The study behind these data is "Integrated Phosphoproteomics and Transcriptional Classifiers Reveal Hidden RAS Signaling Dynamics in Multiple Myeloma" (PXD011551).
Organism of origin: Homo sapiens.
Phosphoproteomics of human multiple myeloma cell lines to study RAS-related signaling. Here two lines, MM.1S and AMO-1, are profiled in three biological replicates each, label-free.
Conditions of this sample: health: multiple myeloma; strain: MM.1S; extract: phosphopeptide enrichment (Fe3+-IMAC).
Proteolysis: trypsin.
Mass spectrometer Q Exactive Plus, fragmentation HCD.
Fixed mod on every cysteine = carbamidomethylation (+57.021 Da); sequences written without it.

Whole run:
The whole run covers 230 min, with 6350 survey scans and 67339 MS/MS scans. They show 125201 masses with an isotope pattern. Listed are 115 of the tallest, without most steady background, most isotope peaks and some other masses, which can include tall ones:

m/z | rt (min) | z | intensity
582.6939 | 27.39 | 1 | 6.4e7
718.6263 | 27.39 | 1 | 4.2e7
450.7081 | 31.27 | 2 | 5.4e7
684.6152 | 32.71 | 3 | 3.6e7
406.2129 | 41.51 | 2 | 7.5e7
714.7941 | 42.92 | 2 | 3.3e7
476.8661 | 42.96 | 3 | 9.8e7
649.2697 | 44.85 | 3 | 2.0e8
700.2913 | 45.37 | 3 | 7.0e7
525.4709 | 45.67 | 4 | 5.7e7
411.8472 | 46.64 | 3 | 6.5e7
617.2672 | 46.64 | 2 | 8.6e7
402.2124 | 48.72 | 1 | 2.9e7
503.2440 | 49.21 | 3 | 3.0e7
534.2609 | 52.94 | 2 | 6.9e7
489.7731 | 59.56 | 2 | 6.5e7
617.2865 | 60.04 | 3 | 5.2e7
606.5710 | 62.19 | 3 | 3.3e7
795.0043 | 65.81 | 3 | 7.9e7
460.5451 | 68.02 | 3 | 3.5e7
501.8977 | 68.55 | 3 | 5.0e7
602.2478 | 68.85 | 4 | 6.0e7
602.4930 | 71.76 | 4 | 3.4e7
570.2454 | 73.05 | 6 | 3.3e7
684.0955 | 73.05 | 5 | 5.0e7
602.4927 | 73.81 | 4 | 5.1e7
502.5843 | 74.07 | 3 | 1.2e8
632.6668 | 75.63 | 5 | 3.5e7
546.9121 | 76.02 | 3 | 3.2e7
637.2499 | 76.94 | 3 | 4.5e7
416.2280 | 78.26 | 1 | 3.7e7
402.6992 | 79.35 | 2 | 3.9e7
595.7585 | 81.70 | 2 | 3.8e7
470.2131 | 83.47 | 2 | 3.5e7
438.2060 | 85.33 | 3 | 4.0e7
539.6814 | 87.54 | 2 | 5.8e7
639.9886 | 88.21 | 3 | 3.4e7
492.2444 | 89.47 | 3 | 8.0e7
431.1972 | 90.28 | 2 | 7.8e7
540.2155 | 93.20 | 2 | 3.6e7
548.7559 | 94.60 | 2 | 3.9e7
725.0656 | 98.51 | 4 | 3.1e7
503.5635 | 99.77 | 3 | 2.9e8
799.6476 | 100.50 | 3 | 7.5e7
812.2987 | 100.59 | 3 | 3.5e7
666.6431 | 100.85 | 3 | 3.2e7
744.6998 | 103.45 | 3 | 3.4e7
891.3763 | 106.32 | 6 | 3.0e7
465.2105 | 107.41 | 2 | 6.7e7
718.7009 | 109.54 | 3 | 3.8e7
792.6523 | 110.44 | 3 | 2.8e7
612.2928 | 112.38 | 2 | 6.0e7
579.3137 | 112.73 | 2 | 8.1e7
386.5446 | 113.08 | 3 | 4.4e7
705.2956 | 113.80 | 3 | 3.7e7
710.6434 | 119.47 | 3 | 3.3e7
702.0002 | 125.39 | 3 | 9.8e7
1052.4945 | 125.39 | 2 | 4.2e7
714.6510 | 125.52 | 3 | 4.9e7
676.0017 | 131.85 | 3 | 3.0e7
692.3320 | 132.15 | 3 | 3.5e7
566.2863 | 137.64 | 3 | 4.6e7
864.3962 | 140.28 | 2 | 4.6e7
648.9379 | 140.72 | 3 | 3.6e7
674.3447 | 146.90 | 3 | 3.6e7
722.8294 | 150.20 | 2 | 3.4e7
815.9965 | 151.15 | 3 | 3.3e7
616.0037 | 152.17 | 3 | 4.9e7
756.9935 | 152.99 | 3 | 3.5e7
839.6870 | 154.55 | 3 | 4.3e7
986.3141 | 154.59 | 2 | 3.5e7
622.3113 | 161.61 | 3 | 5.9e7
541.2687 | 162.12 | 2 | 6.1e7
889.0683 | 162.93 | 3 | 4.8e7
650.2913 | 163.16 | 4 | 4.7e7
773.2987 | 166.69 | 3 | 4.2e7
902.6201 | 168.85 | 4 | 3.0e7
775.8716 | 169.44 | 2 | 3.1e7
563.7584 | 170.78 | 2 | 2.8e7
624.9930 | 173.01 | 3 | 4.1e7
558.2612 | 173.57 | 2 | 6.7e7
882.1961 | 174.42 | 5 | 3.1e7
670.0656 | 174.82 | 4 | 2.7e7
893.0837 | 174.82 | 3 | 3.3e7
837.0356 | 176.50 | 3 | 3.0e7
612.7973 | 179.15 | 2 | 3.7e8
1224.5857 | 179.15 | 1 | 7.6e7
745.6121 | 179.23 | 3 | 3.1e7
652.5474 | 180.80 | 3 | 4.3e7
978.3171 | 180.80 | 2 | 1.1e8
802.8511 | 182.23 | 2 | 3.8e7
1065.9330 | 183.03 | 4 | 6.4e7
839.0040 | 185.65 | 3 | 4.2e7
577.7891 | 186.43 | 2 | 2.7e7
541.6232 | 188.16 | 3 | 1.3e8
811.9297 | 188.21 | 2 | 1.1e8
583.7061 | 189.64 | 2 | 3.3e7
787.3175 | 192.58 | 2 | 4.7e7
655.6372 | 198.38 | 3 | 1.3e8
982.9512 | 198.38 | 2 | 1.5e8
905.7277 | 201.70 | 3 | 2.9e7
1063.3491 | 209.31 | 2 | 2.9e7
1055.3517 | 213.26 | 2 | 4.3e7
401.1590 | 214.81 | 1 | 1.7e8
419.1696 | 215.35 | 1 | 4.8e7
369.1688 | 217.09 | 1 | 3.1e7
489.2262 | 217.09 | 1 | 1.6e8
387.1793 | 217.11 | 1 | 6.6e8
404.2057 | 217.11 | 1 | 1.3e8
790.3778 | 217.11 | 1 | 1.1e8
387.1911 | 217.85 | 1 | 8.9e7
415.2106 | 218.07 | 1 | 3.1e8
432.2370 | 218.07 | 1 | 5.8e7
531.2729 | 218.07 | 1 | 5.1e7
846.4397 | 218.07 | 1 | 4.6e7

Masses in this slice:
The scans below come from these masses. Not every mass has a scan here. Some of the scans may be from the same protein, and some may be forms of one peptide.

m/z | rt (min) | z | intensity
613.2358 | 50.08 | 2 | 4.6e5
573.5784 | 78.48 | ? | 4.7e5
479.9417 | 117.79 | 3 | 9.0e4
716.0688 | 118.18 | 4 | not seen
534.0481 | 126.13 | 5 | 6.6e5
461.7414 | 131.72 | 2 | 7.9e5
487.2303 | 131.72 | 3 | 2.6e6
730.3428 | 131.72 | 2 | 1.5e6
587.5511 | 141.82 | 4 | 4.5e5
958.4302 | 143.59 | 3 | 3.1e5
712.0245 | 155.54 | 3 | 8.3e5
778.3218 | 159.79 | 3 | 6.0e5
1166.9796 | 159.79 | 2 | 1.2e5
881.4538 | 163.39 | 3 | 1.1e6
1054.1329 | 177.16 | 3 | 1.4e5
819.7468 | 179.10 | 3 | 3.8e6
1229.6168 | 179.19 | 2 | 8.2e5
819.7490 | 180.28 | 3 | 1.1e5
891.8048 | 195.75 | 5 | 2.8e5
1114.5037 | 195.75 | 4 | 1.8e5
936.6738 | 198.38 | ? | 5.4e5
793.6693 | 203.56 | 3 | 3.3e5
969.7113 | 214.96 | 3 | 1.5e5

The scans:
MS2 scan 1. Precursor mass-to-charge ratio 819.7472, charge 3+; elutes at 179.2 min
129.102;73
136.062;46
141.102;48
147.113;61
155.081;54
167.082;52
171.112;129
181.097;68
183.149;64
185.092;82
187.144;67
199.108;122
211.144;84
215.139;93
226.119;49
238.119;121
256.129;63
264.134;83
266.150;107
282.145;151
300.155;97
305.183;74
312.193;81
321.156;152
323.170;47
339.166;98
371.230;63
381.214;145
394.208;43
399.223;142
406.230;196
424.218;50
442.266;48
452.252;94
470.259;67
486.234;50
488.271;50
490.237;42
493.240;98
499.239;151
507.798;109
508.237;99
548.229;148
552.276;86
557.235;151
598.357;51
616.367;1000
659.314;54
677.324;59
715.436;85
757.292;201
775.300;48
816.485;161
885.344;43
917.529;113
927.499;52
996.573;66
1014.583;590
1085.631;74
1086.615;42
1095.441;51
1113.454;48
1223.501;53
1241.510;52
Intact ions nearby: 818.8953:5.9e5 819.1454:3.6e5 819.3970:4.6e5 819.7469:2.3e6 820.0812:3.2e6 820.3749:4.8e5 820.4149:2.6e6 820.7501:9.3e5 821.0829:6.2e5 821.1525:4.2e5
Fragment ions: 147.11: y1 +K, 305.18: y3 +SA, 406.23: y4 +T, 616.37: y6 +PI, 715.44: y7 +V, 816.49: y8 +T, 917.53: y9 +T, 1014.58: y10 +P, 507.80: y10^2, 1085.63: y11 +A, 226.12: b3 +GAP, 323.17: b4 +P, 394.21: b5 +A, 552.28: b7 +GT, 129.10: y1-18, 598.36: y6-18, 996.57: y10-18, 885.34: b10-18, 1241.51: b14-18, 155.08: int(PG), 167.08: int(PS-18), 171.11: int(PT-28), 181.10: int(PT-18), 183.15: int(PI-28), 185.09: int(PS), 187.14: int(TL-28), 199.11: int(PT), 211.14: int(PI), 215.14: int(TL), 238.12: int(PGT-18), 256.13: int(PGT), 264.13: int(PSP-18), 266.15: int(APP), 282.15: int(PSP), 300.16: int(PTT), 312.19: int(PIT), 339.17: int(PSPG), 399.22: int(PTTV), 424.22: int(PPAGT), 470.26: int(PGTTL)
What it could be:
* GAPPAGTS(+79.97)PSPGTTLAPTTVPITSAK | 50%
* GAPPAGTSPS(+79.97)PGTTLAPTTVPITSAK | 40%
Too few site-determining ions to place the modification firmly.

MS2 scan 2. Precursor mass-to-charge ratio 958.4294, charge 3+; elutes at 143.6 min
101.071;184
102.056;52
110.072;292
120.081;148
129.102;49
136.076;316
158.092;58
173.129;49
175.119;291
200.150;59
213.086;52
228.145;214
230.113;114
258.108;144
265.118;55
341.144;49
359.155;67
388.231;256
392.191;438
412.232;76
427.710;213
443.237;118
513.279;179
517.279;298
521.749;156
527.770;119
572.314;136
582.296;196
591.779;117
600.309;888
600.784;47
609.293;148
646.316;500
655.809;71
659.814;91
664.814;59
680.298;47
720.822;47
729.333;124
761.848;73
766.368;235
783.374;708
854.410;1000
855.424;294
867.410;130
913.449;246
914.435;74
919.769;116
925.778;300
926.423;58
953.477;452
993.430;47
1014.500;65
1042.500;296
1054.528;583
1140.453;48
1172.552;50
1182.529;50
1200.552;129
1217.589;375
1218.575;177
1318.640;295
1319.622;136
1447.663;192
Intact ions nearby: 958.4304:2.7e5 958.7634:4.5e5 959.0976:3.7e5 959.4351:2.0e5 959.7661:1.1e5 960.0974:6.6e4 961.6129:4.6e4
Fragment ions: 175.12: y1 +R, 388.23: y3 +NV, 517.28: y4 +E, 646.32: y5 +E, 783.37: y6 +H, 392.19: y6^2, 854.41: y7 +A, 427.71: y7^2, 953.48: y8 +V, 1054.53: y9 +T, 527.77: y9^2, 1217.59: y10 +Y, 609.29: y10^2, 1318.64: y11 +T, 867.41: y15^2, 228.15: b2 +RA, 412.23: b4 +PS, 513.28: b5 +T, 600.31: b6 +S, 158.09: y1-17, 1182.53: y21-98^2, 582.30: b6-18, 913.45: b9-98, 993.43: b9-18, 1042.50: b10-98, 521.75: b10-98^2, 1200.55: b12-98, 600.78: b12-98^2, 664.81: b13-98^2, 729.33: b14-98^2, 200.15: a2, 572.31: a6, 925.78: parent-98^3, 230.11: int(TQ), 258.11: int(QE), 265.12: int(TY), 341.14: int(TQE-18), 359.16: int(TQE), 101.07: immonium Q, 102.06: immonium E, 110.07: immonium H, 120.08: immonium F, 136.08: immonium Y
What it could be:
* RAPSTSPS(+79.97)FEGTQETYTVAHEENVR | 75%
* RAPSTS(+79.97)PSFEGTQETYTVAHEENVR | 25%
Too few site-determining ions to place the modification firmly.

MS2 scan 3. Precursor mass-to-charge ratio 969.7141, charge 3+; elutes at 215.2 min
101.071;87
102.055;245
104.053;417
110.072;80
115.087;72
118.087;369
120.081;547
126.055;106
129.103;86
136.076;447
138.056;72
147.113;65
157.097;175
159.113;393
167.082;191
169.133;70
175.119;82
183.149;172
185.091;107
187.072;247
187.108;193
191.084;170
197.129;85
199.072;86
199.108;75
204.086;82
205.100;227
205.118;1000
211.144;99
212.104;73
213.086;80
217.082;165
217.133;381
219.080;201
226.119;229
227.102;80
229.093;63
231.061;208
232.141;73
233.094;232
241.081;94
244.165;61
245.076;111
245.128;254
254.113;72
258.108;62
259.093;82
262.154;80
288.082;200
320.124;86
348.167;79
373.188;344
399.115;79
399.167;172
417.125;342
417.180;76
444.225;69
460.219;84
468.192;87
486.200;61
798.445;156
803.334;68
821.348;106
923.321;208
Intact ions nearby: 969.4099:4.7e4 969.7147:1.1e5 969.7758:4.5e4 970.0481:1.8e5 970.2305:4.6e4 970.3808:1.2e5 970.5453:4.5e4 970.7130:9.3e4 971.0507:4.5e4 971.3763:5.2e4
Fragment ions: 118.09: y1 +V, 205.12: y2 +S, 231.06: b2 +DD, 288.08: b3 +G, 417.13: b4 +E, 923.32: b9, 187.11: y2-18, 821.35: y8-98, 399.12: b4-18, 229.09: int(GGN), 373.19: int(PFQ), 417.18: int(PSMT), 460.22: int(PFQS), 101.07: immonium Q, 102.06: immonium E, 104.05: immonium M, 120.08: immonium F, 136.08: immonium Y
What it could be:
* DDGEMGGNFLNPFQSESYS(+79.97)PSMTMSV | 60%
* DDGEMGGNFLNPFQSESYSPS(+79.97)MTMSV | 15%
Too few site-determining ions to place the modification firmly.

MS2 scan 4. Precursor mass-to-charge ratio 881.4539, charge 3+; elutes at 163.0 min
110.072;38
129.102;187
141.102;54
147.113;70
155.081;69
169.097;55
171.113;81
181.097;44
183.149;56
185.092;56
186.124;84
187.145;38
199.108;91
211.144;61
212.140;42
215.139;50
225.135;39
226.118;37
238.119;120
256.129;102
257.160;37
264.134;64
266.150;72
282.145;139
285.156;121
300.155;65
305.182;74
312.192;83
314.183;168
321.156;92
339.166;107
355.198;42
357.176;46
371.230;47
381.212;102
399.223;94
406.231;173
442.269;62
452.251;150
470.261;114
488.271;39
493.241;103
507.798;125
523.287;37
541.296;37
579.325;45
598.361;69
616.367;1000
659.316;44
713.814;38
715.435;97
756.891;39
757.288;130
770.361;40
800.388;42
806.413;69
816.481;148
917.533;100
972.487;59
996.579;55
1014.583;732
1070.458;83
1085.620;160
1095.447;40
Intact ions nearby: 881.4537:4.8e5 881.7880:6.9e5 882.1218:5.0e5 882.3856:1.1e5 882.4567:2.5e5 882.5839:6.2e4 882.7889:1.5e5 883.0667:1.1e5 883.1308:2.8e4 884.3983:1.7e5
Fragment ions: 147.11: y1 +K, 305.18: y3 +SA, 406.23: y4 +T, 616.37: y6 +PI, 715.44: y7 +V, 816.48: y8 +T, 917.53: y9 +T, 1014.58: y10 +P, 507.80: y10^2, 1085.62: y11 +A, 186.12: b2 +GK, 314.18: b4 +GA, 579.33: b7 +PPA, 129.10: y1-18, 598.36: y6-18, 996.58: y10-18, 169.10: b2-17, 225.14: b3-18, 226.12: b3-17, 806.41: b10-98, 1070.46: b12-18, 770.36: b17-18^2, 155.08: int(PG), 171.11: int(PT-28), 181.10: int(PT-18), 183.15: int(PI-28), 185.09: int(PS), 187.15: int(TL-28), 199.11: int(PT), 211.14: int(PI), 215.14: int(TL), 238.12: int(PGT-18), 256.13: int(PGT), 257.16: int(KGA), 264.13: int(PSP-18), 266.15: int(APP), 282.15: int(PSP), 300.16: int(PTT), 312.19: int(PIT), 339.17: int(PSPG), 357.18: int(PGTT), 399.22: int(PTTV), 470.26: int(PGTTL), 541.30: int(PGTTLA)
What it could be:
* GKGAPPAGTS(+79.97)PSPGTTLAPTTVPITSAK | 50%
* GKGAPPAGTSPS(+79.97)PGTTLAPTTVPITSAK | 15%
* GKGAPPAGT(+79.97)SPSPGTTLAPTTVPITSAK | 15%
Too few site-determining ions to place the modification firmly.

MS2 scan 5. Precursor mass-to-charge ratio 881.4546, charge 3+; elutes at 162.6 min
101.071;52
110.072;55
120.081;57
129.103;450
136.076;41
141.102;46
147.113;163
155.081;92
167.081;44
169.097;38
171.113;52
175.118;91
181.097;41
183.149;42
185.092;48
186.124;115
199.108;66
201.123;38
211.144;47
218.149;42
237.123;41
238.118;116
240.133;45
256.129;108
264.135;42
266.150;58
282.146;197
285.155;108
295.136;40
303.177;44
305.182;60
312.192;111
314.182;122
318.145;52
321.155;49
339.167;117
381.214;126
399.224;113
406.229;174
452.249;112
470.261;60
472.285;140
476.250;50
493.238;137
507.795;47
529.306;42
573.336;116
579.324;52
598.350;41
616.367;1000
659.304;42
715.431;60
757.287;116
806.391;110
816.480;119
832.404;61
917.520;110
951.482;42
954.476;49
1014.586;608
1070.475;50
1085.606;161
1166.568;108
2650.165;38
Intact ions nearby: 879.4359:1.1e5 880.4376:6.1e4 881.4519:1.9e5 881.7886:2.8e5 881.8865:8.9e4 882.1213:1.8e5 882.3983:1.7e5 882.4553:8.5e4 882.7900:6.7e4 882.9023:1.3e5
Fragment ions: 147.11: y1 +K, 218.15: y2 +A, 305.18: y3 +S, 406.23: y4 +T, 616.37: y6 +PI, 715.43: y7 +V, 816.48: y8 +T, 917.52: y9 +T, 1014.59: y10 +P, 507.80: y10^2, 1085.61: y11 +A, 186.12: b2 +GK, 314.18: b4 +GA, 579.32: b7 +PPA, 129.10: y1-18, 201.12: y2-17, 598.35: y6-18, 169.10: b2-17, 1070.48: b12-18, 155.08: int(PG), 167.08: int(PS-18), 171.11: int(PT-28), 181.10: int(PT-18), 183.15: int(PI-28), 185.09: int(PS), 199.11: int(PT), 211.14: int(PI), 238.12: int(PGT-18), 256.13: int(PGT), 264.14: int(PSP-18), 266.15: int(APP), 282.15: int(PSP), 312.19: int(PIT), 339.17: int(PSPG), 399.22: int(PTTV), 470.26: int(PGTTL)
What it could be:
* GKGAPPAGTS(+79.97)PSPGTTLAPTTVPITSAK | 55%
* GKGAPPAGTSPS(+79.97)PGTTLAPTTVPITSAK | 20%
* GKGAPPAGT(+79.97)SPSPGTTLAPTTVPITSAK | 10%
Too few site-determining ions to place the modification firmly.

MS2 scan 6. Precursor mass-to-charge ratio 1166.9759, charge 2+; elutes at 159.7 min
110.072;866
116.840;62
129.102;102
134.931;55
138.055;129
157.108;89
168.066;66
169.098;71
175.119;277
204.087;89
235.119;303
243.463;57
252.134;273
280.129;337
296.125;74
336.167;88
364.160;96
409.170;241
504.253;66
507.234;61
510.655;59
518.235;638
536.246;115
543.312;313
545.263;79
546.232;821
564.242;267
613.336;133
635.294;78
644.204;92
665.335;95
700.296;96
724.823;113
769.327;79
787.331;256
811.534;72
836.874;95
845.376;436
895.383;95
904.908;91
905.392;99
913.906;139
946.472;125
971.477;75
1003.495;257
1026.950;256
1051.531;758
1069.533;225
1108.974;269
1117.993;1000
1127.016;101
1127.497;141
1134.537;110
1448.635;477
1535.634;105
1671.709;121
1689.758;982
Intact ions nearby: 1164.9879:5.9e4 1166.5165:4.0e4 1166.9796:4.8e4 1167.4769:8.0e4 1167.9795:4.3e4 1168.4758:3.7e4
Fragment ions: 175.12: y1 +R, 507.23: y4 +CTA, 635.29: y5 +Q, 946.47: y8 +PIT, 1003.50: y9 +G, 1134.54: y10 +M, 1448.64: y13 +PGC, 724.82: y13^2, 1689.76: y16 +PGS, 845.38: y16^2, 913.91: y17^2 +H, 1026.95: y19^2 +PE, 644.20: b5, 157.11: y1-18, 1671.71: y16-18, 836.87: y16-17^2, 904.91: y17-18^2, 905.39: y17-17^2, 280.13: b3-98, 409.17: b4-98, 546.23: b5-98, 700.30: b7-98, 787.33: b8-98, 1117.99: parent-98^2, 235.12: int(HP), 364.16: int(PEH), 518.24: int(PEHPG), 110.07: immonium H
What it could be:
* (+42.01)-AS(+79.97)PEHPGSPGCMGPITQCTAR | 99%

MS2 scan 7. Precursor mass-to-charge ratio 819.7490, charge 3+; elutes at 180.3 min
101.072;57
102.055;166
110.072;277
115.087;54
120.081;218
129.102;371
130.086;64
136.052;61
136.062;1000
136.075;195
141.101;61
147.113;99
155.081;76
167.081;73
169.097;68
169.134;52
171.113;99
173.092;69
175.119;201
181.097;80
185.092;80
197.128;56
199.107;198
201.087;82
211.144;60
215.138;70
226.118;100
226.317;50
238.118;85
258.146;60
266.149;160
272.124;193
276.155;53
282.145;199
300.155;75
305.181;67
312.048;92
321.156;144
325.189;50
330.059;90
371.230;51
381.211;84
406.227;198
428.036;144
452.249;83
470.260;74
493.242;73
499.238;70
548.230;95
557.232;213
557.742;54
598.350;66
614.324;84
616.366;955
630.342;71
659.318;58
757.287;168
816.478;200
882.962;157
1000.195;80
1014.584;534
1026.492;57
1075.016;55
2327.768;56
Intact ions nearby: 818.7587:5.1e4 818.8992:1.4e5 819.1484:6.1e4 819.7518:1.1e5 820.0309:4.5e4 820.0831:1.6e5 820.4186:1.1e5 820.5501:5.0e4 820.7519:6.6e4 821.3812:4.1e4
Fragment ions: 147.11: y1 +K, 305.18: y3 +SA, 406.23: y4 +T, 616.37: y6 +PI, 816.48: y8 +TV, 1014.58: y10 +PT, 226.12: b3 +GAP, 129.10: y1-18, 130.09: y1-17, 598.35: y6-18, 101.07: a2, 266.15: int(APP), 282.15: int(PTT-18), 300.16: int(PTT), 470.26: int(PGTTL)
What it could be:
* GAPPAGTSPS(+79.97)PGTTLAPTTVPITSAK | 35%
* GAPPAGTS(+79.97)PSPGTTLAPTTVPITSAK | 30%
* GAPPAGTSPSPGTT(+79.97)LAPTTVPITSAK | 10%
* GAPPAGT(+79.97)SPSPGTTLAPTTVPITSAK | 5%
Too few site-determining ions to place the modification firmly.

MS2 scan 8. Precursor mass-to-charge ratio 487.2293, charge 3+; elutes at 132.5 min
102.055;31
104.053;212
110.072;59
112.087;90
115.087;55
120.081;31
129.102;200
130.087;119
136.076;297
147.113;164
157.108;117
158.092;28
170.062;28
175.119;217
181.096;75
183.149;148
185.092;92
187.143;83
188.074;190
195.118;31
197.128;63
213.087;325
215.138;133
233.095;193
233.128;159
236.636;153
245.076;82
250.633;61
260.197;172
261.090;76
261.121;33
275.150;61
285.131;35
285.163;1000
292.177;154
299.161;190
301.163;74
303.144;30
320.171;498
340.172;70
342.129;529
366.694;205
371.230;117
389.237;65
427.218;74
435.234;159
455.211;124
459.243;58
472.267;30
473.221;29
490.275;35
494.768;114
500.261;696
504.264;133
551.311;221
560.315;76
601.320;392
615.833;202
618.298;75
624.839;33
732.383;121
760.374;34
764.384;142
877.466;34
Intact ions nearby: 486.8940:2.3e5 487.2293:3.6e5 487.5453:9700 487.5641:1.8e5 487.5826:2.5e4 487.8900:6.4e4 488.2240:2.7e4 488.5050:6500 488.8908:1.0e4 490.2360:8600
Fragment ions: 147.11: y1 +K, 260.20: y2 +L, 389.24: y3 +E, 504.26: y4 +D, 601.32: y5 +P, 301.16: y5^2, 764.38: y6 +Y, 320.17: b2 +RY, 129.10: y1-18, 130.09: y1-17, 371.23: y3-18, 303.14: b2-17, 500.26: b4-98, 250.63: b4-98^2, 299.16: b5-98^2, 760.37: b6-98, 292.18: a2, 342.13: int(PDE), 455.21: int(PDEL), 102.06: immonium E, 112.09: immonium R-17, 136.08: immonium Y
What it could be:
* RYPT(+79.97)PYPDELK isolated at M+1 | 90%

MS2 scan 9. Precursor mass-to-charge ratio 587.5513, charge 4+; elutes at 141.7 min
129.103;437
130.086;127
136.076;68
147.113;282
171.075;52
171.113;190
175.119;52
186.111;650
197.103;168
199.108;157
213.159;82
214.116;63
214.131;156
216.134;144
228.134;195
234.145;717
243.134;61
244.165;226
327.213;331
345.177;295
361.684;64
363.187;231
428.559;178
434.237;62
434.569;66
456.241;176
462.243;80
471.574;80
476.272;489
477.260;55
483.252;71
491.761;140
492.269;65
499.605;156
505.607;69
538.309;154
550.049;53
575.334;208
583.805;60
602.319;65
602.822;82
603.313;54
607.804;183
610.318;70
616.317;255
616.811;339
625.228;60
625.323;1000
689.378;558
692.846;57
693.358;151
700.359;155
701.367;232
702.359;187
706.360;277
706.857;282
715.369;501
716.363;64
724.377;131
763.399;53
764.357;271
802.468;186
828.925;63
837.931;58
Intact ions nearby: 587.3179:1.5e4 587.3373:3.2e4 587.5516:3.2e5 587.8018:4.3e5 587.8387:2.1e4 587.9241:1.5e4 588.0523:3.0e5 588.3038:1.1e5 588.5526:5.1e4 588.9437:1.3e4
Fragment ions: 147.11: y1 +K, 234.15: y2 +S, 363.19: y3 +E, 476.27: y4 +L, 575.33: y5 +V, 689.38: y6 +N, 802.47: y7 +I, 214.13: b2 +GR, 327.21: b3 +L, 538.31: b5 +PN, 491.76: b9^2, 583.81: b11^2 +PS, 129.10: y1-18, 130.09: y1-17, 216.13: y2-18, 345.18: y3-18, 492.27: y9-17^2, 197.10: b2-17, 361.68: b7-17^2, 483.25: b9-17^2, 625.32: b12-98^2, 724.38: b14-98^2, 764.36: b14-18^2, 837.93: b16-98^2, 171.11: int(PT-28), 199.11: int(PT), 213.16: int(VL), 228.13: int(IN), 243.13: int(LE)
What it could be:
* GRLPNNSSRPST(+79.97)PTINVLESK | 90%

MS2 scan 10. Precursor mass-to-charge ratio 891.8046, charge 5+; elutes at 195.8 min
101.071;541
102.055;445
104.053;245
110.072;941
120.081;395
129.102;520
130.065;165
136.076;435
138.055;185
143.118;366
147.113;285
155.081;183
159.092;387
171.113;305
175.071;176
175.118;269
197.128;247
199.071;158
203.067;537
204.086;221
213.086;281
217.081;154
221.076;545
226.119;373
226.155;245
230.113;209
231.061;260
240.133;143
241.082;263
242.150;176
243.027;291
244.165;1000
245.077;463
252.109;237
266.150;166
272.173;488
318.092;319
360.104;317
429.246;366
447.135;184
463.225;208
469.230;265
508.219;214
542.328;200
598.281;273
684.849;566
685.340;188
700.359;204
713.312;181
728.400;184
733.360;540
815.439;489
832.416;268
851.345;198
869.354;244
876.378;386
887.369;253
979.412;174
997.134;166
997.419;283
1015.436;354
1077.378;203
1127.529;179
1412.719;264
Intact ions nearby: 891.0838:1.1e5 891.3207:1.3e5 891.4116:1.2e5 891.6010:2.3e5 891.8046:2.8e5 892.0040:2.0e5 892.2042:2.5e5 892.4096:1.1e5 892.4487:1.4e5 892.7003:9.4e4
Fragment ions: 147.11: y1 +K, 244.17: y2 +P, 429.25: y4 +GQ, 542.33: y5 +L, 728.40: y6 +W, 815.44: y7 +S, 1412.72: y12, 832.42: y14^2 +HN, 887.37: b8, 1015.44: b9 +Q, 508.22: b9^2, 129.10: y1-18, 226.16: y2-18, 869.35: b8-18, 997.42: b9-18, 102.06: a1, 101.07: immonium Q, 104.05: immonium M, 110.07: immonium H, 120.08: immonium F, 159.09: immonium W
What it could be:
* ENSRPMGDQIQEPESEHGS(+79.97)EPDFLHNPQMQISWLGQPK isolated at M+2 | 50%
* ENSRPMGDQIQEPES(+79.97)EHGSEPDFLHNPQMQISWLGQPK isolated at M+2 | 35%
Too few site-determining ions to place the modification firmly.

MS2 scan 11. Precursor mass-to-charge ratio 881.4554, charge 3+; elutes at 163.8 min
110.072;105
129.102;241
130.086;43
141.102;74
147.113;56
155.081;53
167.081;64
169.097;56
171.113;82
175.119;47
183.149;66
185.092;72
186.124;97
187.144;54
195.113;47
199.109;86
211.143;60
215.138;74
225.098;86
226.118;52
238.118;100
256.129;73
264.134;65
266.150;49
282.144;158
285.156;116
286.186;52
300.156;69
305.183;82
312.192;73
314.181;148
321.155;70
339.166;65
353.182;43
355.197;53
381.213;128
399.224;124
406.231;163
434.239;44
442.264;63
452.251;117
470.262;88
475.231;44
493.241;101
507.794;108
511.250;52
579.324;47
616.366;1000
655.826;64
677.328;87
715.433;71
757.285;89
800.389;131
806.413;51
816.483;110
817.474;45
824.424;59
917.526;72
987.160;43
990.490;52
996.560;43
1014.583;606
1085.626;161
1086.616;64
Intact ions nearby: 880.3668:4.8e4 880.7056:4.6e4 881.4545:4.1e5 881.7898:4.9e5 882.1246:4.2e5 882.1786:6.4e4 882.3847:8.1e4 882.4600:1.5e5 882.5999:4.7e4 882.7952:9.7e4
Fragment ions: 147.11: y1 +K, 305.18: y3 +SA, 406.23: y4 +T, 616.37: y6 +PI, 715.43: y7 +V, 816.48: y8 +T, 917.53: y9 +T, 1014.58: y10 +P, 507.79: y10^2, 1085.63: y11 +A, 186.12: b2 +GK, 314.18: b4 +GA, 579.32: b7 +PPA, 824.42: b10 +GTS, 129.10: y1-18, 130.09: y1-17, 169.10: b2-17, 226.12: b3-17, 806.41: b10-18, 990.49: b12-98, 286.19: a4, 155.08: int(PG), 167.08: int(SP-18), 171.11: int(PT-28), 183.15: int(PI-28), 185.09: int(SP), 187.14: int(TL-28), 195.11: int(PP), 199.11: int(PT), 211.14: int(PI), 215.14: int(TL), 238.12: int(PGT-18), 256.13: int(PGT), 266.15: int(APP), 282.14: int(PTT-18), 300.16: int(PTT), 312.19: int(PIT), 399.22: int(PTTV), 470.26: int(PGTTL), 511.25: int(PPAGTS)
What it could be:
* GKGAPPAGTSPS(+79.97)PGTTLAPTTVPITSAK | 65%
* GKGAPPAGTSPSPGTT(+79.97)LAPTTVPITSAK | 10%
* GKGAPPAGTSPSPGT(+79.97)TLAPTTVPITSAK | 10%
* GKGAPPAGTS(+79.97)PSPGTTLAPTTVPITSAK | 10%
Too few site-determining ions to place the modification firmly.

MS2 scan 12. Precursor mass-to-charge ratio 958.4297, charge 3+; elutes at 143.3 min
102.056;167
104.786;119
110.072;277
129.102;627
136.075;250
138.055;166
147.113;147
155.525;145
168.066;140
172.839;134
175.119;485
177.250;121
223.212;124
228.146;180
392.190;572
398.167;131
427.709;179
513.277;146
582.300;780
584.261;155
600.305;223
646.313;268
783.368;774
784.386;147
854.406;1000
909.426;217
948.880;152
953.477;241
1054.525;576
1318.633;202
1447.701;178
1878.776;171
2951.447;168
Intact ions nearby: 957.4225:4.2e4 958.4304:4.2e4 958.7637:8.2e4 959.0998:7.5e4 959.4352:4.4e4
Fragment ions: 175.12: y1 +R, 646.31: y5, 783.37: y6 +H, 392.19: y6^2, 854.41: y7 +A, 427.71: y7^2, 953.48: y8 +V, 1054.53: y9 +T, 1318.63: y11 +TY, 228.15: b2 +RA, 513.28: b5 +PST, 600.31: b6 +S, 784.39: b8 +PS, 582.30: b6-18, 102.06: immonium E, 110.07: immonium H, 136.08: immonium Y
What it could be:
* RAPSTSPSFEGT(+79.97)QETYTVAHEENVR | 55%
* RAPSTSPS(+79.97)FEGTQETYTVAHEENVR | 20%
* RAPSTS(+79.97)PSFEGTQETYTVAHEENVR | 20%
Too few site-determining ions to place the modification firmly.

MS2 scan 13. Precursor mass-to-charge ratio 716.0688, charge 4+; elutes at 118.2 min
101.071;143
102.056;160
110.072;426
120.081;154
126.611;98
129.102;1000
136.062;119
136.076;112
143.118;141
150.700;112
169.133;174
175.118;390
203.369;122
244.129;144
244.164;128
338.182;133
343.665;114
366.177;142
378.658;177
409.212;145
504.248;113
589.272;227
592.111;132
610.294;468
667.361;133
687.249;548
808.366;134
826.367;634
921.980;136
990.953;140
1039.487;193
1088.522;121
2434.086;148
Fragment ions: 175.12: y1 +R, 338.18: y2 +Y, 610.29: y5 +NSA, 826.37: y7 +SE, 990.95: y17^2, 1039.49: y18^2 +P, 366.18: b3 +VEH, 687.25: b6 +S(+79.97)PG, 589.27: b6-98, 343.67: b7-98^2, 244.13: int(DK), 101.07: immonium Q, 102.06: immonium E, 110.07: immonium H, 136.08: immonium Y
What it could be:
* VEHS(+79.97)PGPPPVDKQCQEGLSENSAYR | 90%

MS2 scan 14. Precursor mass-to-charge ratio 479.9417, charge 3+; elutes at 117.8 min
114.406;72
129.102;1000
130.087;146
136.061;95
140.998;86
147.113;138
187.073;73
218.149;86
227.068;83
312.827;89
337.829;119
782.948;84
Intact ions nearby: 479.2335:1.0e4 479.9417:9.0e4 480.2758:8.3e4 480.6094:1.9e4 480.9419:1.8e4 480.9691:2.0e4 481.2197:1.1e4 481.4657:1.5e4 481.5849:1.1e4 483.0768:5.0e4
Fragment ions: nothing assigned
What it could be: no reliable match

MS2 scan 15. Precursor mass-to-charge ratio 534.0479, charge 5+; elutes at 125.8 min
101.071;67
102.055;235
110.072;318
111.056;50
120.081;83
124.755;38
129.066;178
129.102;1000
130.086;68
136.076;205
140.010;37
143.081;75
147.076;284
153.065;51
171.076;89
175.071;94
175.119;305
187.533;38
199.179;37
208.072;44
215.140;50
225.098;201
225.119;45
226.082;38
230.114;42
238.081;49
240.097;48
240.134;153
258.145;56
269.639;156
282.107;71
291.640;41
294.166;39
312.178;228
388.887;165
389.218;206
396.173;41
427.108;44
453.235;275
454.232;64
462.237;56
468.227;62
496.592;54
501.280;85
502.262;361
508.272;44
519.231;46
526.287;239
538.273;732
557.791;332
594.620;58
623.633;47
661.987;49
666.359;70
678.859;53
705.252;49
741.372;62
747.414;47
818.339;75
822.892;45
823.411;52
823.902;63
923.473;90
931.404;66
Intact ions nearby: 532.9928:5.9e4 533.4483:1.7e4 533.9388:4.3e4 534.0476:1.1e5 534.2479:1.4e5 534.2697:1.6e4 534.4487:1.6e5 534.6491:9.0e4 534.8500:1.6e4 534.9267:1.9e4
Fragment ions: 175.12: y1 +R, 312.18: y2 +H, 538.27: y4 +PE, 269.64: y4^2, 666.36: y5 +K, 923.47: y7 +EQ, 462.24: y7^2, 526.29: y8^2 +K, 388.89: y9^3 +I, 741.37: y12^2 +DSD, 822.89: y13^2 +Y, 594.62: y14^3 +H, 623.63: y15^3 +S, 175.07: b2 +SS, 294.17: y2-18, 453.24: y7-18^2, 147.08: a2, 225.10: int(SH), 240.13: int(KE-18), 258.15: int(KE), 101.07: immonium Q, 102.06: immonium E, 110.07: immonium H, 136.08: immonium Y, 389.22: y9^3+i
What it could be:
* SSS(+79.97)TELLSHYDSDIKEQKPEHR | 30%
* SSSTELLS(+79.97)HYDSDIKEQKPEHR | 30%
* SSST(+79.97)ELLSHYDSDIKEQKPEHR | 25%
* SSSTELLSHY(+79.97)DSDIKEQKPEHR | 5%
Too few site-determining ions to place the modification firmly.

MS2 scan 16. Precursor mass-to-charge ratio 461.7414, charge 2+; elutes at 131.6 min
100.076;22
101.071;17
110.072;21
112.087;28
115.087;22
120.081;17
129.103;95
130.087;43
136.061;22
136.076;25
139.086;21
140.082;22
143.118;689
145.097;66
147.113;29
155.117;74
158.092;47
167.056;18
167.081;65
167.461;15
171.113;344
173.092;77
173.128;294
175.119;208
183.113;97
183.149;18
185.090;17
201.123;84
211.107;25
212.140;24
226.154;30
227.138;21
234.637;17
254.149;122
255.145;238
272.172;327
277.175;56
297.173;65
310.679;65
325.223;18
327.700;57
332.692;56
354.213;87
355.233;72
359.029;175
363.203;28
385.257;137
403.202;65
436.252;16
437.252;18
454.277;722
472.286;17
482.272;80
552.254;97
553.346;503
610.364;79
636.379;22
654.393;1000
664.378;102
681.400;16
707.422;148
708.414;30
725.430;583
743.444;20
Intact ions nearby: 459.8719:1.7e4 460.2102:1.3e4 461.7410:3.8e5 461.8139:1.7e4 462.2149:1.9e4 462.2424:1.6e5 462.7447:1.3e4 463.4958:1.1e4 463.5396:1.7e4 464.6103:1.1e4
Fragment ions: 175.12: y1 +R, 272.17: y2 +P, 385.26: y3 +L, 552.25: y4 +S(+79.97), 171.11: b2 +VA, 158.09: y1-17, 255.15: y2-17, 454.28: y4-98, 553.35: y5-98, 277.18: y5-98^2, 654.39: y6-98, 327.70: y6-98^2, 725.43: y7-98, 403.20: y7-18^2, 254.15: b3-18, 143.12: a2, 145.10: int(AT-28), 173.09: int(AT), 173.13: int(TV-28), 183.11: int(TV-18), 201.12: int(TV), 112.09: immonium R-17
What it could be:
* VATVS(+79.97)LPR | 99%

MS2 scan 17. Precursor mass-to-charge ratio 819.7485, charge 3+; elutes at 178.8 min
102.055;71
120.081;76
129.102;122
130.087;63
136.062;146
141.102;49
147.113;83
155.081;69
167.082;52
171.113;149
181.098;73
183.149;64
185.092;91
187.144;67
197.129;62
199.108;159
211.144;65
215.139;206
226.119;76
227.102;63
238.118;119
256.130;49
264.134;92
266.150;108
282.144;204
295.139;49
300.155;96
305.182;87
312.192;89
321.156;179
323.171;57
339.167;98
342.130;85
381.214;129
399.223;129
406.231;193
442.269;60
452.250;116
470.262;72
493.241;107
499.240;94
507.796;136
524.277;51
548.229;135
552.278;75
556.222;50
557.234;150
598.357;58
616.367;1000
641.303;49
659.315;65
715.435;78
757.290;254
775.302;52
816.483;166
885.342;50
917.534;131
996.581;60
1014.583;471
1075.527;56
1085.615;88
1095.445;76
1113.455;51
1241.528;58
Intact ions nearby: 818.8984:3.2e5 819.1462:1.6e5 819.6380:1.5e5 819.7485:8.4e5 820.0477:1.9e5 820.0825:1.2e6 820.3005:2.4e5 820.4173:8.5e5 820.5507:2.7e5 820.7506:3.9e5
Fragment ions: 147.11: y1 +K, 305.18: y3 +SA, 406.23: y4 +T, 616.37: y6 +PI, 715.44: y7 +V, 816.48: y8 +T, 917.53: y9 +T, 1014.58: y10 +P, 507.80: y10^2, 1085.62: y11 +A, 226.12: b3 +GAP, 323.17: b4 +P, 552.28: b7 +AGT, 129.10: y1-18, 130.09: y1-17, 598.36: y6-18, 996.58: y10-18, 885.34: b10-18, 1241.53: b14-18, 238.12: int(PGT-18), 256.13: int(PGT), 264.13: int(PSP-18), 266.15: int(APP), 282.14: int(PSP), 300.16: int(PTT), 312.19: int(PIT), 339.17: int(PSPG), 399.22: int(PTTV), 470.26: int(PGTTL)
What it could be:
* GAPPAGTS(+79.97)PSPGTTLAPTTVPITSAK | 45%
* GAPPAGTSPS(+79.97)PGTTLAPTTVPITSAK | 40%
Too few site-determining ions to place the modification firmly.

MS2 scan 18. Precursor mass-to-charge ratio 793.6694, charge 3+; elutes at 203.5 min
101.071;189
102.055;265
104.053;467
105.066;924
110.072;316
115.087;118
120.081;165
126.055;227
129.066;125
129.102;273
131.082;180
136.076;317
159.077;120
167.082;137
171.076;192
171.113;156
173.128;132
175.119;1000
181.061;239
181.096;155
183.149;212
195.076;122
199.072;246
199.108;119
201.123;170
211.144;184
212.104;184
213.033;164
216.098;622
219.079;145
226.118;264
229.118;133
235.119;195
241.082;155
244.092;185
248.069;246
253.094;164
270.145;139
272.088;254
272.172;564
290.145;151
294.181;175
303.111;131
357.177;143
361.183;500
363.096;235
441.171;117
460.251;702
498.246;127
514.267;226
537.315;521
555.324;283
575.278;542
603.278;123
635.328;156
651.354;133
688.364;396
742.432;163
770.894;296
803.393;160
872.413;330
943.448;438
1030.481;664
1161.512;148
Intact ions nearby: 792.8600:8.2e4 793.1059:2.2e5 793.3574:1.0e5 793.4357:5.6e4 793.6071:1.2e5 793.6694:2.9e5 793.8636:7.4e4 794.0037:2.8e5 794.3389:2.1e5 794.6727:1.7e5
Fragment ions: 175.12: y1 +R, 290.15: y2 +D, 361.18: y3 +A, 181.10: y3^2, 460.25: y4 +V, 575.28: y5 +D, 688.36: y6 +L, 803.39: y7 +D, 216.10: b2 +SQ, 872.41: y8-98, 943.45: y9-98, 1030.48: y10-98, 1161.51: y11-98, 199.07: b2-17, 303.11: int(MGN), 101.07: immonium Q, 104.05: immonium M
What it could be:
* SQSSSLLDMGNMSAS(+79.97)DLDVADR | 99%

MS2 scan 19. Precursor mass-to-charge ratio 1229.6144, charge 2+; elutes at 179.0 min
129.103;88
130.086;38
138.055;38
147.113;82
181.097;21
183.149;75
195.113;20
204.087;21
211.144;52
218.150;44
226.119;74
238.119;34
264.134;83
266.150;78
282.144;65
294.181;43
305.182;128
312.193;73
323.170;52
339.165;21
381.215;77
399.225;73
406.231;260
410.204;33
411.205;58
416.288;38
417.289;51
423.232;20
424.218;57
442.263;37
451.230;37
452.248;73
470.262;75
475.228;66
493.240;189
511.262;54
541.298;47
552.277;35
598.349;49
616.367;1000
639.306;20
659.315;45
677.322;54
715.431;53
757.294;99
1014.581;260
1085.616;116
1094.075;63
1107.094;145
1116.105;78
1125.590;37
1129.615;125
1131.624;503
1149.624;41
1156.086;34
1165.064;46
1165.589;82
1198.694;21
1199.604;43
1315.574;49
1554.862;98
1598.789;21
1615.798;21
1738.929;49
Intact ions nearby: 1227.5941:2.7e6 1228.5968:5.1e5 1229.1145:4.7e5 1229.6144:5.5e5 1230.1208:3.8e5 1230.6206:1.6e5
Fragment ions: 147.11: y1 +K, 218.15: y2 +A, 305.18: y3 +S, 406.23: y4 +T, 616.37: y6 +PI, 715.43: y7 +V, 1014.58: y10 +PTT, 1085.62: y11 +A, 1198.69: y12 +L, 1554.86: y16, 226.12: b3 +GAP, 323.17: b4 +P, 451.23: b6 +AG, 552.28: b7 +T, 129.10: y1-18, 130.09: y1-17, 598.35: y6-18, 1116.11: y24-98^2, 1156.09: y24-18^2, 423.23: a6, 183.15: int(PI-28), 195.11: int(PP), 211.14: int(PI), 264.13: int(PSP-18), 266.15: int(APP), 282.14: int(PSP), 294.18: int(PIT-18), 312.19: int(PIT), 339.17: int(PSPG), 399.23: int(PTTV), 424.22: int(PPAGT), 470.26: int(PGTTL), 541.30: int(PGTTLA)
What it could be:
* GAPPAGTS(+79.97)PSPGTTLAPTTVPITSAK isolated at M+1 | 45%
* GAPPAGTSPS(+79.97)PGTTLAPTTVPITSAK isolated at M+1 | 45%
Too few site-determining ions to place the modification firmly.

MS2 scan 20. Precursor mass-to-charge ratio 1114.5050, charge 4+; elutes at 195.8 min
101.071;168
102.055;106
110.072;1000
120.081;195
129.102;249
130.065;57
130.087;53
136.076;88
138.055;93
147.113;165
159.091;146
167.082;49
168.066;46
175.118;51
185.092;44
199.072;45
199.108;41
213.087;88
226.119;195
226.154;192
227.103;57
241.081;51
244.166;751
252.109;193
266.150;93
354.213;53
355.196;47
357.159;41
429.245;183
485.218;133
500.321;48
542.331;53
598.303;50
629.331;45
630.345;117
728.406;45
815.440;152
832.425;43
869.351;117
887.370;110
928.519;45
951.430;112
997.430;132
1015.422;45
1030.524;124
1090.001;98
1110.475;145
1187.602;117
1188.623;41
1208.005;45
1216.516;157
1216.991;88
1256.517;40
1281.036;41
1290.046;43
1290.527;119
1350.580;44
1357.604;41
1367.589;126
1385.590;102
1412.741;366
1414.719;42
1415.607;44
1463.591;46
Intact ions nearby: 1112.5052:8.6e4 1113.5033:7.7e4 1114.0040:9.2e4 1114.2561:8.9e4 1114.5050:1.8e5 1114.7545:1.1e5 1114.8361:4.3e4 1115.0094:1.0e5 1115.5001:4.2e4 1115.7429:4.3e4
Fragment ions: 147.11: y1 +K, 244.17: y2 +P, 429.25: y4 +GQ, 542.33: y5 +L, 728.41: y6 +W, 815.44: y7 +S, 928.52: y8 +I, 1187.60: y10 +MQ, 1412.74: y12 +PQ, 832.43: y14^2 +HN, 887.37: b8, 1015.42: b9 +Q, 1385.59: b12 +IQE, 1208.01: b21^2, 129.10: y1-18, 130.09: y1-17, 226.15: y2-18, 354.21: y3-18, 355.20: y3-17, 869.35: b8-18, 997.43: b9-18, 1367.59: b12-18, 1110.48: b20-98^2, 1216.52: b22-98^2, 1290.05: b23-98^2, 102.06: a1, 185.09: int(PD-28), 199.11: int(EP-28), 213.09: int(PD), 226.12: int(PQ), 227.10: int(EP), 252.11: int(HN), 357.16: int(PQM), 485.22: int(PQMQ), 598.30: int(PQMQI), 101.07: immonium Q, 110.07: immonium H, 120.08: immonium F, 159.09: immonium W
What it could be:
* ENSRPMGDQIQEPES(+79.97)EHGSEPDFLHNPQMQISWLGQPK isolated at M+2 | 45%
* ENSRPMGDQIQEPESEHGS(+79.97)EPDFLHNPQMQISWLGQPK isolated at M+2 | 40%
Too few site-determining ions to place the modification firmly.

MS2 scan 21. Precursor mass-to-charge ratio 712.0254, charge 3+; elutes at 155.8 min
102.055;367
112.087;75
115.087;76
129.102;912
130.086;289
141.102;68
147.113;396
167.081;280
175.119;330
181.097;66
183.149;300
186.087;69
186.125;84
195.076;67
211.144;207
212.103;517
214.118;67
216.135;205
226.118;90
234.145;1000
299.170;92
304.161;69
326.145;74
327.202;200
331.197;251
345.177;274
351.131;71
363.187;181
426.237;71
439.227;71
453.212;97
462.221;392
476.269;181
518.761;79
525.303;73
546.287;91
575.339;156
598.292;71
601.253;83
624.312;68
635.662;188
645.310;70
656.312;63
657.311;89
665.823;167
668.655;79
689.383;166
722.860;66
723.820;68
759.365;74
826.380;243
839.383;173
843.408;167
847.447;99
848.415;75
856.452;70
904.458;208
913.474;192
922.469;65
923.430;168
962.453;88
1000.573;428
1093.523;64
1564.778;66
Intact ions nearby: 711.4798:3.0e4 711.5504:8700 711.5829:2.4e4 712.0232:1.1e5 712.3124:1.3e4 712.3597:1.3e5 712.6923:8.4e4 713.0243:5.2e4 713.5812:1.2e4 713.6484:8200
Relative to scan 9, the neutral mass is about 213.12 Da lighter. The peaks in common include that scan's y1, y2, y3, y4, y5 and y6.
Fragment ions: 147.11: y1 +K, 234.15: y2 +S, 363.19: y3 +E, 476.27: y4 +L, 575.34: y5 +V, 689.38: y6 +N, 1000.57: y9 +PTI, 848.42: y15^2, 962.45: y17^2 +NN, 211.14: b2 +LP, 439.23: b4 +NN, 129.10: y1-18, 130.09: y1-17, 216.14: y2-18, 345.18: y3-18, 856.45: y16-98^2, 913.47: y17-98^2, 518.76: b10-98^2, 183.15: a2, 326.15: int(PNN), 327.20: int(INV), 426.24: int(PTIN), 525.30: int(PTINV), 656.31: int(PNNSSR), 102.06: immonium E, 112.09: immonium R-17
What it could be:
* LPNNSSRPST(+79.97)PTINVLESK | 50%
* LPNNSSRPS(+79.97)TPTINVLESK | 25%
* LPNNS(+79.97)SRPSTPTINVLESK | 10%
* LPNNSS(+79.97)RPSTPTINVLESK | 10%
Too few site-determining ions to place the modification firmly.

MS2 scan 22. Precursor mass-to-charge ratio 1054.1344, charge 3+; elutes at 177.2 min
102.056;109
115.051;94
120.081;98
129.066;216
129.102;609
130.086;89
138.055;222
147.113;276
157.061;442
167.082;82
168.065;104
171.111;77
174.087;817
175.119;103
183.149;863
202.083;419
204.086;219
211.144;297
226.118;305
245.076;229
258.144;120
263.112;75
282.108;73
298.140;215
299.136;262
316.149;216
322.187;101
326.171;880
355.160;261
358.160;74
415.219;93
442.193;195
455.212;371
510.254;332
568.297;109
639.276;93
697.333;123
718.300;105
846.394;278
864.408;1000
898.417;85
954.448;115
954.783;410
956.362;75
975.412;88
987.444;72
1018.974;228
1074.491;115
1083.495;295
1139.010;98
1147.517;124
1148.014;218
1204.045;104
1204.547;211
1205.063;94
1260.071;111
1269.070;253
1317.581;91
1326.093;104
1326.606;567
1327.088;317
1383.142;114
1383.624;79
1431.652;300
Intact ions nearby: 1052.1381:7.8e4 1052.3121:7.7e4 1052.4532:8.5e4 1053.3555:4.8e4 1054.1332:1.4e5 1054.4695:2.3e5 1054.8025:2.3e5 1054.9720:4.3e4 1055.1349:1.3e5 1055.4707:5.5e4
Fragment ions: 147.11: y1 +K, 510.25: y4 +SFE, 864.41: y7 +PQE, 1317.58: y22^2, 1431.65: y24^2 +LD, 202.08: b2 +NS, 299.14: b3 +P, 898.42: b8, 1326.61: b12, 1326.09: b23^2, 129.10: y1-18, 130.09: y1-17, 258.14: y2-18, 846.39: y7-18, 1147.52: y20-98^2, 282.11: b3-17, 174.09: a2, 326.17: int(PLD), 355.16: int(PQE), 358.16: int(LDE), 442.19: int(PQES), 455.21: int(PLDE), 568.30: int(PLDEL), 718.30: int(PQESFE), 102.06: immonium E, 120.08: immonium F, 1148.01: y20-98^2+i
What it could be:
* NSPLDELEEGEIRSDSETS(+79.97)KPQESFEK | 35%
* NSPLDELEEGEIRSDS(+79.97)ETSKPQESFEK | 20%
* NSPLDELEEGEIRS(+79.97)DSETSKPQESFEK | 20%
* NSPLDELEEGEIRSDSET(+79.97)SKPQESFEK | 15%
Too few site-determining ions to place the modification firmly.

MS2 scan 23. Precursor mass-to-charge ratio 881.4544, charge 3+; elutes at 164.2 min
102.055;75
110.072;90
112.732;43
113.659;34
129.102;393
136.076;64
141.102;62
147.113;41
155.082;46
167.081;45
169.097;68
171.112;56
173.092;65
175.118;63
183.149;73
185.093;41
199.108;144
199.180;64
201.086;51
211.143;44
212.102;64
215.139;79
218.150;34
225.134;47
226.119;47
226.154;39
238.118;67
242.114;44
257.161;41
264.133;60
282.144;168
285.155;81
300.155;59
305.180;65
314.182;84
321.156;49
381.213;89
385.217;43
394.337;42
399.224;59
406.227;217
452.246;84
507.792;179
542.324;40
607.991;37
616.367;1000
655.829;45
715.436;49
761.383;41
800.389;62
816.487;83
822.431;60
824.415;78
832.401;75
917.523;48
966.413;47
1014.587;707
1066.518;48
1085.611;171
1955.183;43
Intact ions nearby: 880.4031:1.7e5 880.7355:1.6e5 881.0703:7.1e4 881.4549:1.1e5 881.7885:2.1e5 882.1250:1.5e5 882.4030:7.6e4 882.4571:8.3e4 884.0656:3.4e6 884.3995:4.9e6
Fragment ions: 147.11: y1 +K, 218.15: y2 +A, 305.18: y3 +S, 406.23: y4 +T, 616.37: y6 +PI, 715.44: y7 +V, 816.49: y8 +T, 917.52: y9 +T, 1014.59: y10 +P, 507.79: y10^2, 1085.61: y11 +A, 314.18: b4, 824.42: b10, 129.10: y1-18, 169.10: b2-17, 225.13: b3-18, 226.12: b3-17, 452.25: b11-18^2, 155.08: int(PG), 167.08: int(SP-18), 171.11: int(PT-28), 183.15: int(PI-28), 185.09: int(SP), 199.11: int(PT), 211.14: int(PI), 215.14: int(TL), 257.16: int(KGA), 282.14: int(PTT-18), 300.16: int(PTT), 399.22: int(PTTV)
What it could be:
* GKGAPPAGTSPS(+79.97)PGTTLAPTTVPITSAK | 55%
* GKGAPPAGTS(+79.97)PSPGTTLAPTTVPITSAK | 15%
* GKGAPPAGTSPSPGTT(+79.97)LAPTTVPITSAK | 5%
* GKGAPPAGTSPSPGT(+79.97)TLAPTTVPITSAK | 5%
Too few site-determining ions to place the modification firmly.

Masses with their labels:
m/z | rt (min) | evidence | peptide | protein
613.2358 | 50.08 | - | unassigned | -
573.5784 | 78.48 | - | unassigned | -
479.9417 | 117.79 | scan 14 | unassigned | -
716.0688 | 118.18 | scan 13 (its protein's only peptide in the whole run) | VEHS(+79.97)PGPPPVDKQCQEGLSENSAYR | YY1AP1 (rests on one peptide)
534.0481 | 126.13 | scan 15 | SSS(+79.97)TELLSHYDSDIKEQKPEHR (site uncertain) | ARHGAP15
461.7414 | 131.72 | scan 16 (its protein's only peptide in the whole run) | VATVS(+79.97)LPR | Trypsin (P00761) of Sus scrofa, a contaminant (rests on one peptide)
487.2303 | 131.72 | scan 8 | RYPT(+79.97)PYPDELK isolated at M+1 | ERBIN
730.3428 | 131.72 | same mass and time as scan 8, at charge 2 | RYPT(+79.97)PYPDELK isolated at M+1 | ERBIN
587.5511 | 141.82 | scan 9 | GRLPNNSSRPST(+79.97)PTINVLESK | EZH2
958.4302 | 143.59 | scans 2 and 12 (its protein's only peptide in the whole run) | RAPSTSPS(+79.97)FEGTQETYTVAHEENVR (site uncertain) | MCRIP2 (rests on one peptide)
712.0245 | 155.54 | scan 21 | LPNNSSRPST(+79.97)PTINVLESK (site uncertain) | EZH2
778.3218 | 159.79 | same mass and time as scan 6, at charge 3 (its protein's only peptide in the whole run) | (+42.01)-AS(+79.97)PEHPGSPGCMGPITQCTAR | SNX20 (rests on one peptide)
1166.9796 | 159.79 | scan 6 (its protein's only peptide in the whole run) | (+42.01)-AS(+79.97)PEHPGSPGCMGPITQCTAR | SNX20 (rests on one peptide)
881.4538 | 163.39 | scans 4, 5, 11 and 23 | GKGAPPAGTSPS(+79.97)PGTTLAPTTVPITSAK (site uncertain) | CRYBB1
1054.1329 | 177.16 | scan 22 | NSPLDELEEGEIRSDSETS(+79.97)KPQESFEK (site uncertain) | CASP8AP2
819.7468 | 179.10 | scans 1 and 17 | GAPPAGTS(+79.97)PSPGTTLAPTTVPITSAK (site uncertain) | CRYBB1
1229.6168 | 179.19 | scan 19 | GAPPAGTS(+79.97)PSPGTTLAPTTVPITSAK isolated at M+1 (site uncertain) | CRYBB1
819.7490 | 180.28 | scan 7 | GAPPAGTSPS(+79.97)PGTTLAPTTVPITSAK (site uncertain) | CRYBB1
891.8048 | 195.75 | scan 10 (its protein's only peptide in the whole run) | ENSRPMGDQIQEPESEHGS(+79.97)EPDFLHNPQMQISWLGQPK isolated at M+2 (site uncertain) | STAG1 (rests on one peptide)
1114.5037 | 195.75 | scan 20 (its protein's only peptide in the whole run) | ENSRPMGDQIQEPES(+79.97)EHGSEPDFLHNPQMQISWLGQPK isolated at M+2 (site uncertain) | STAG1 (rests on one peptide)
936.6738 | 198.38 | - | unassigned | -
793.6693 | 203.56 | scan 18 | SQSSSLLDMGNMSAS(+79.97)DLDVADR | EXOC1 (or a close relative)
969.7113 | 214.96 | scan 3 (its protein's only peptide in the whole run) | DDGEMGGNFLNPFQSESYS(+79.97)PSMTMSV (uncertain) | SSBP2, if the peptide is right (rests on one peptide)

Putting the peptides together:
- Scans 1, 4, 5, 7, 11, 17, 19 and 23: 2 peptides of Beta-crystallin B1 (CRYBB1, P53674). These scans cover residues 23-50 of its 252 residues.
- Scans 9 and 21: 2 peptides of Histone-lysine N-methyltransferase EZH2 (EZH2, Q15910). These scans cover residues 356-376 of its 746 residues.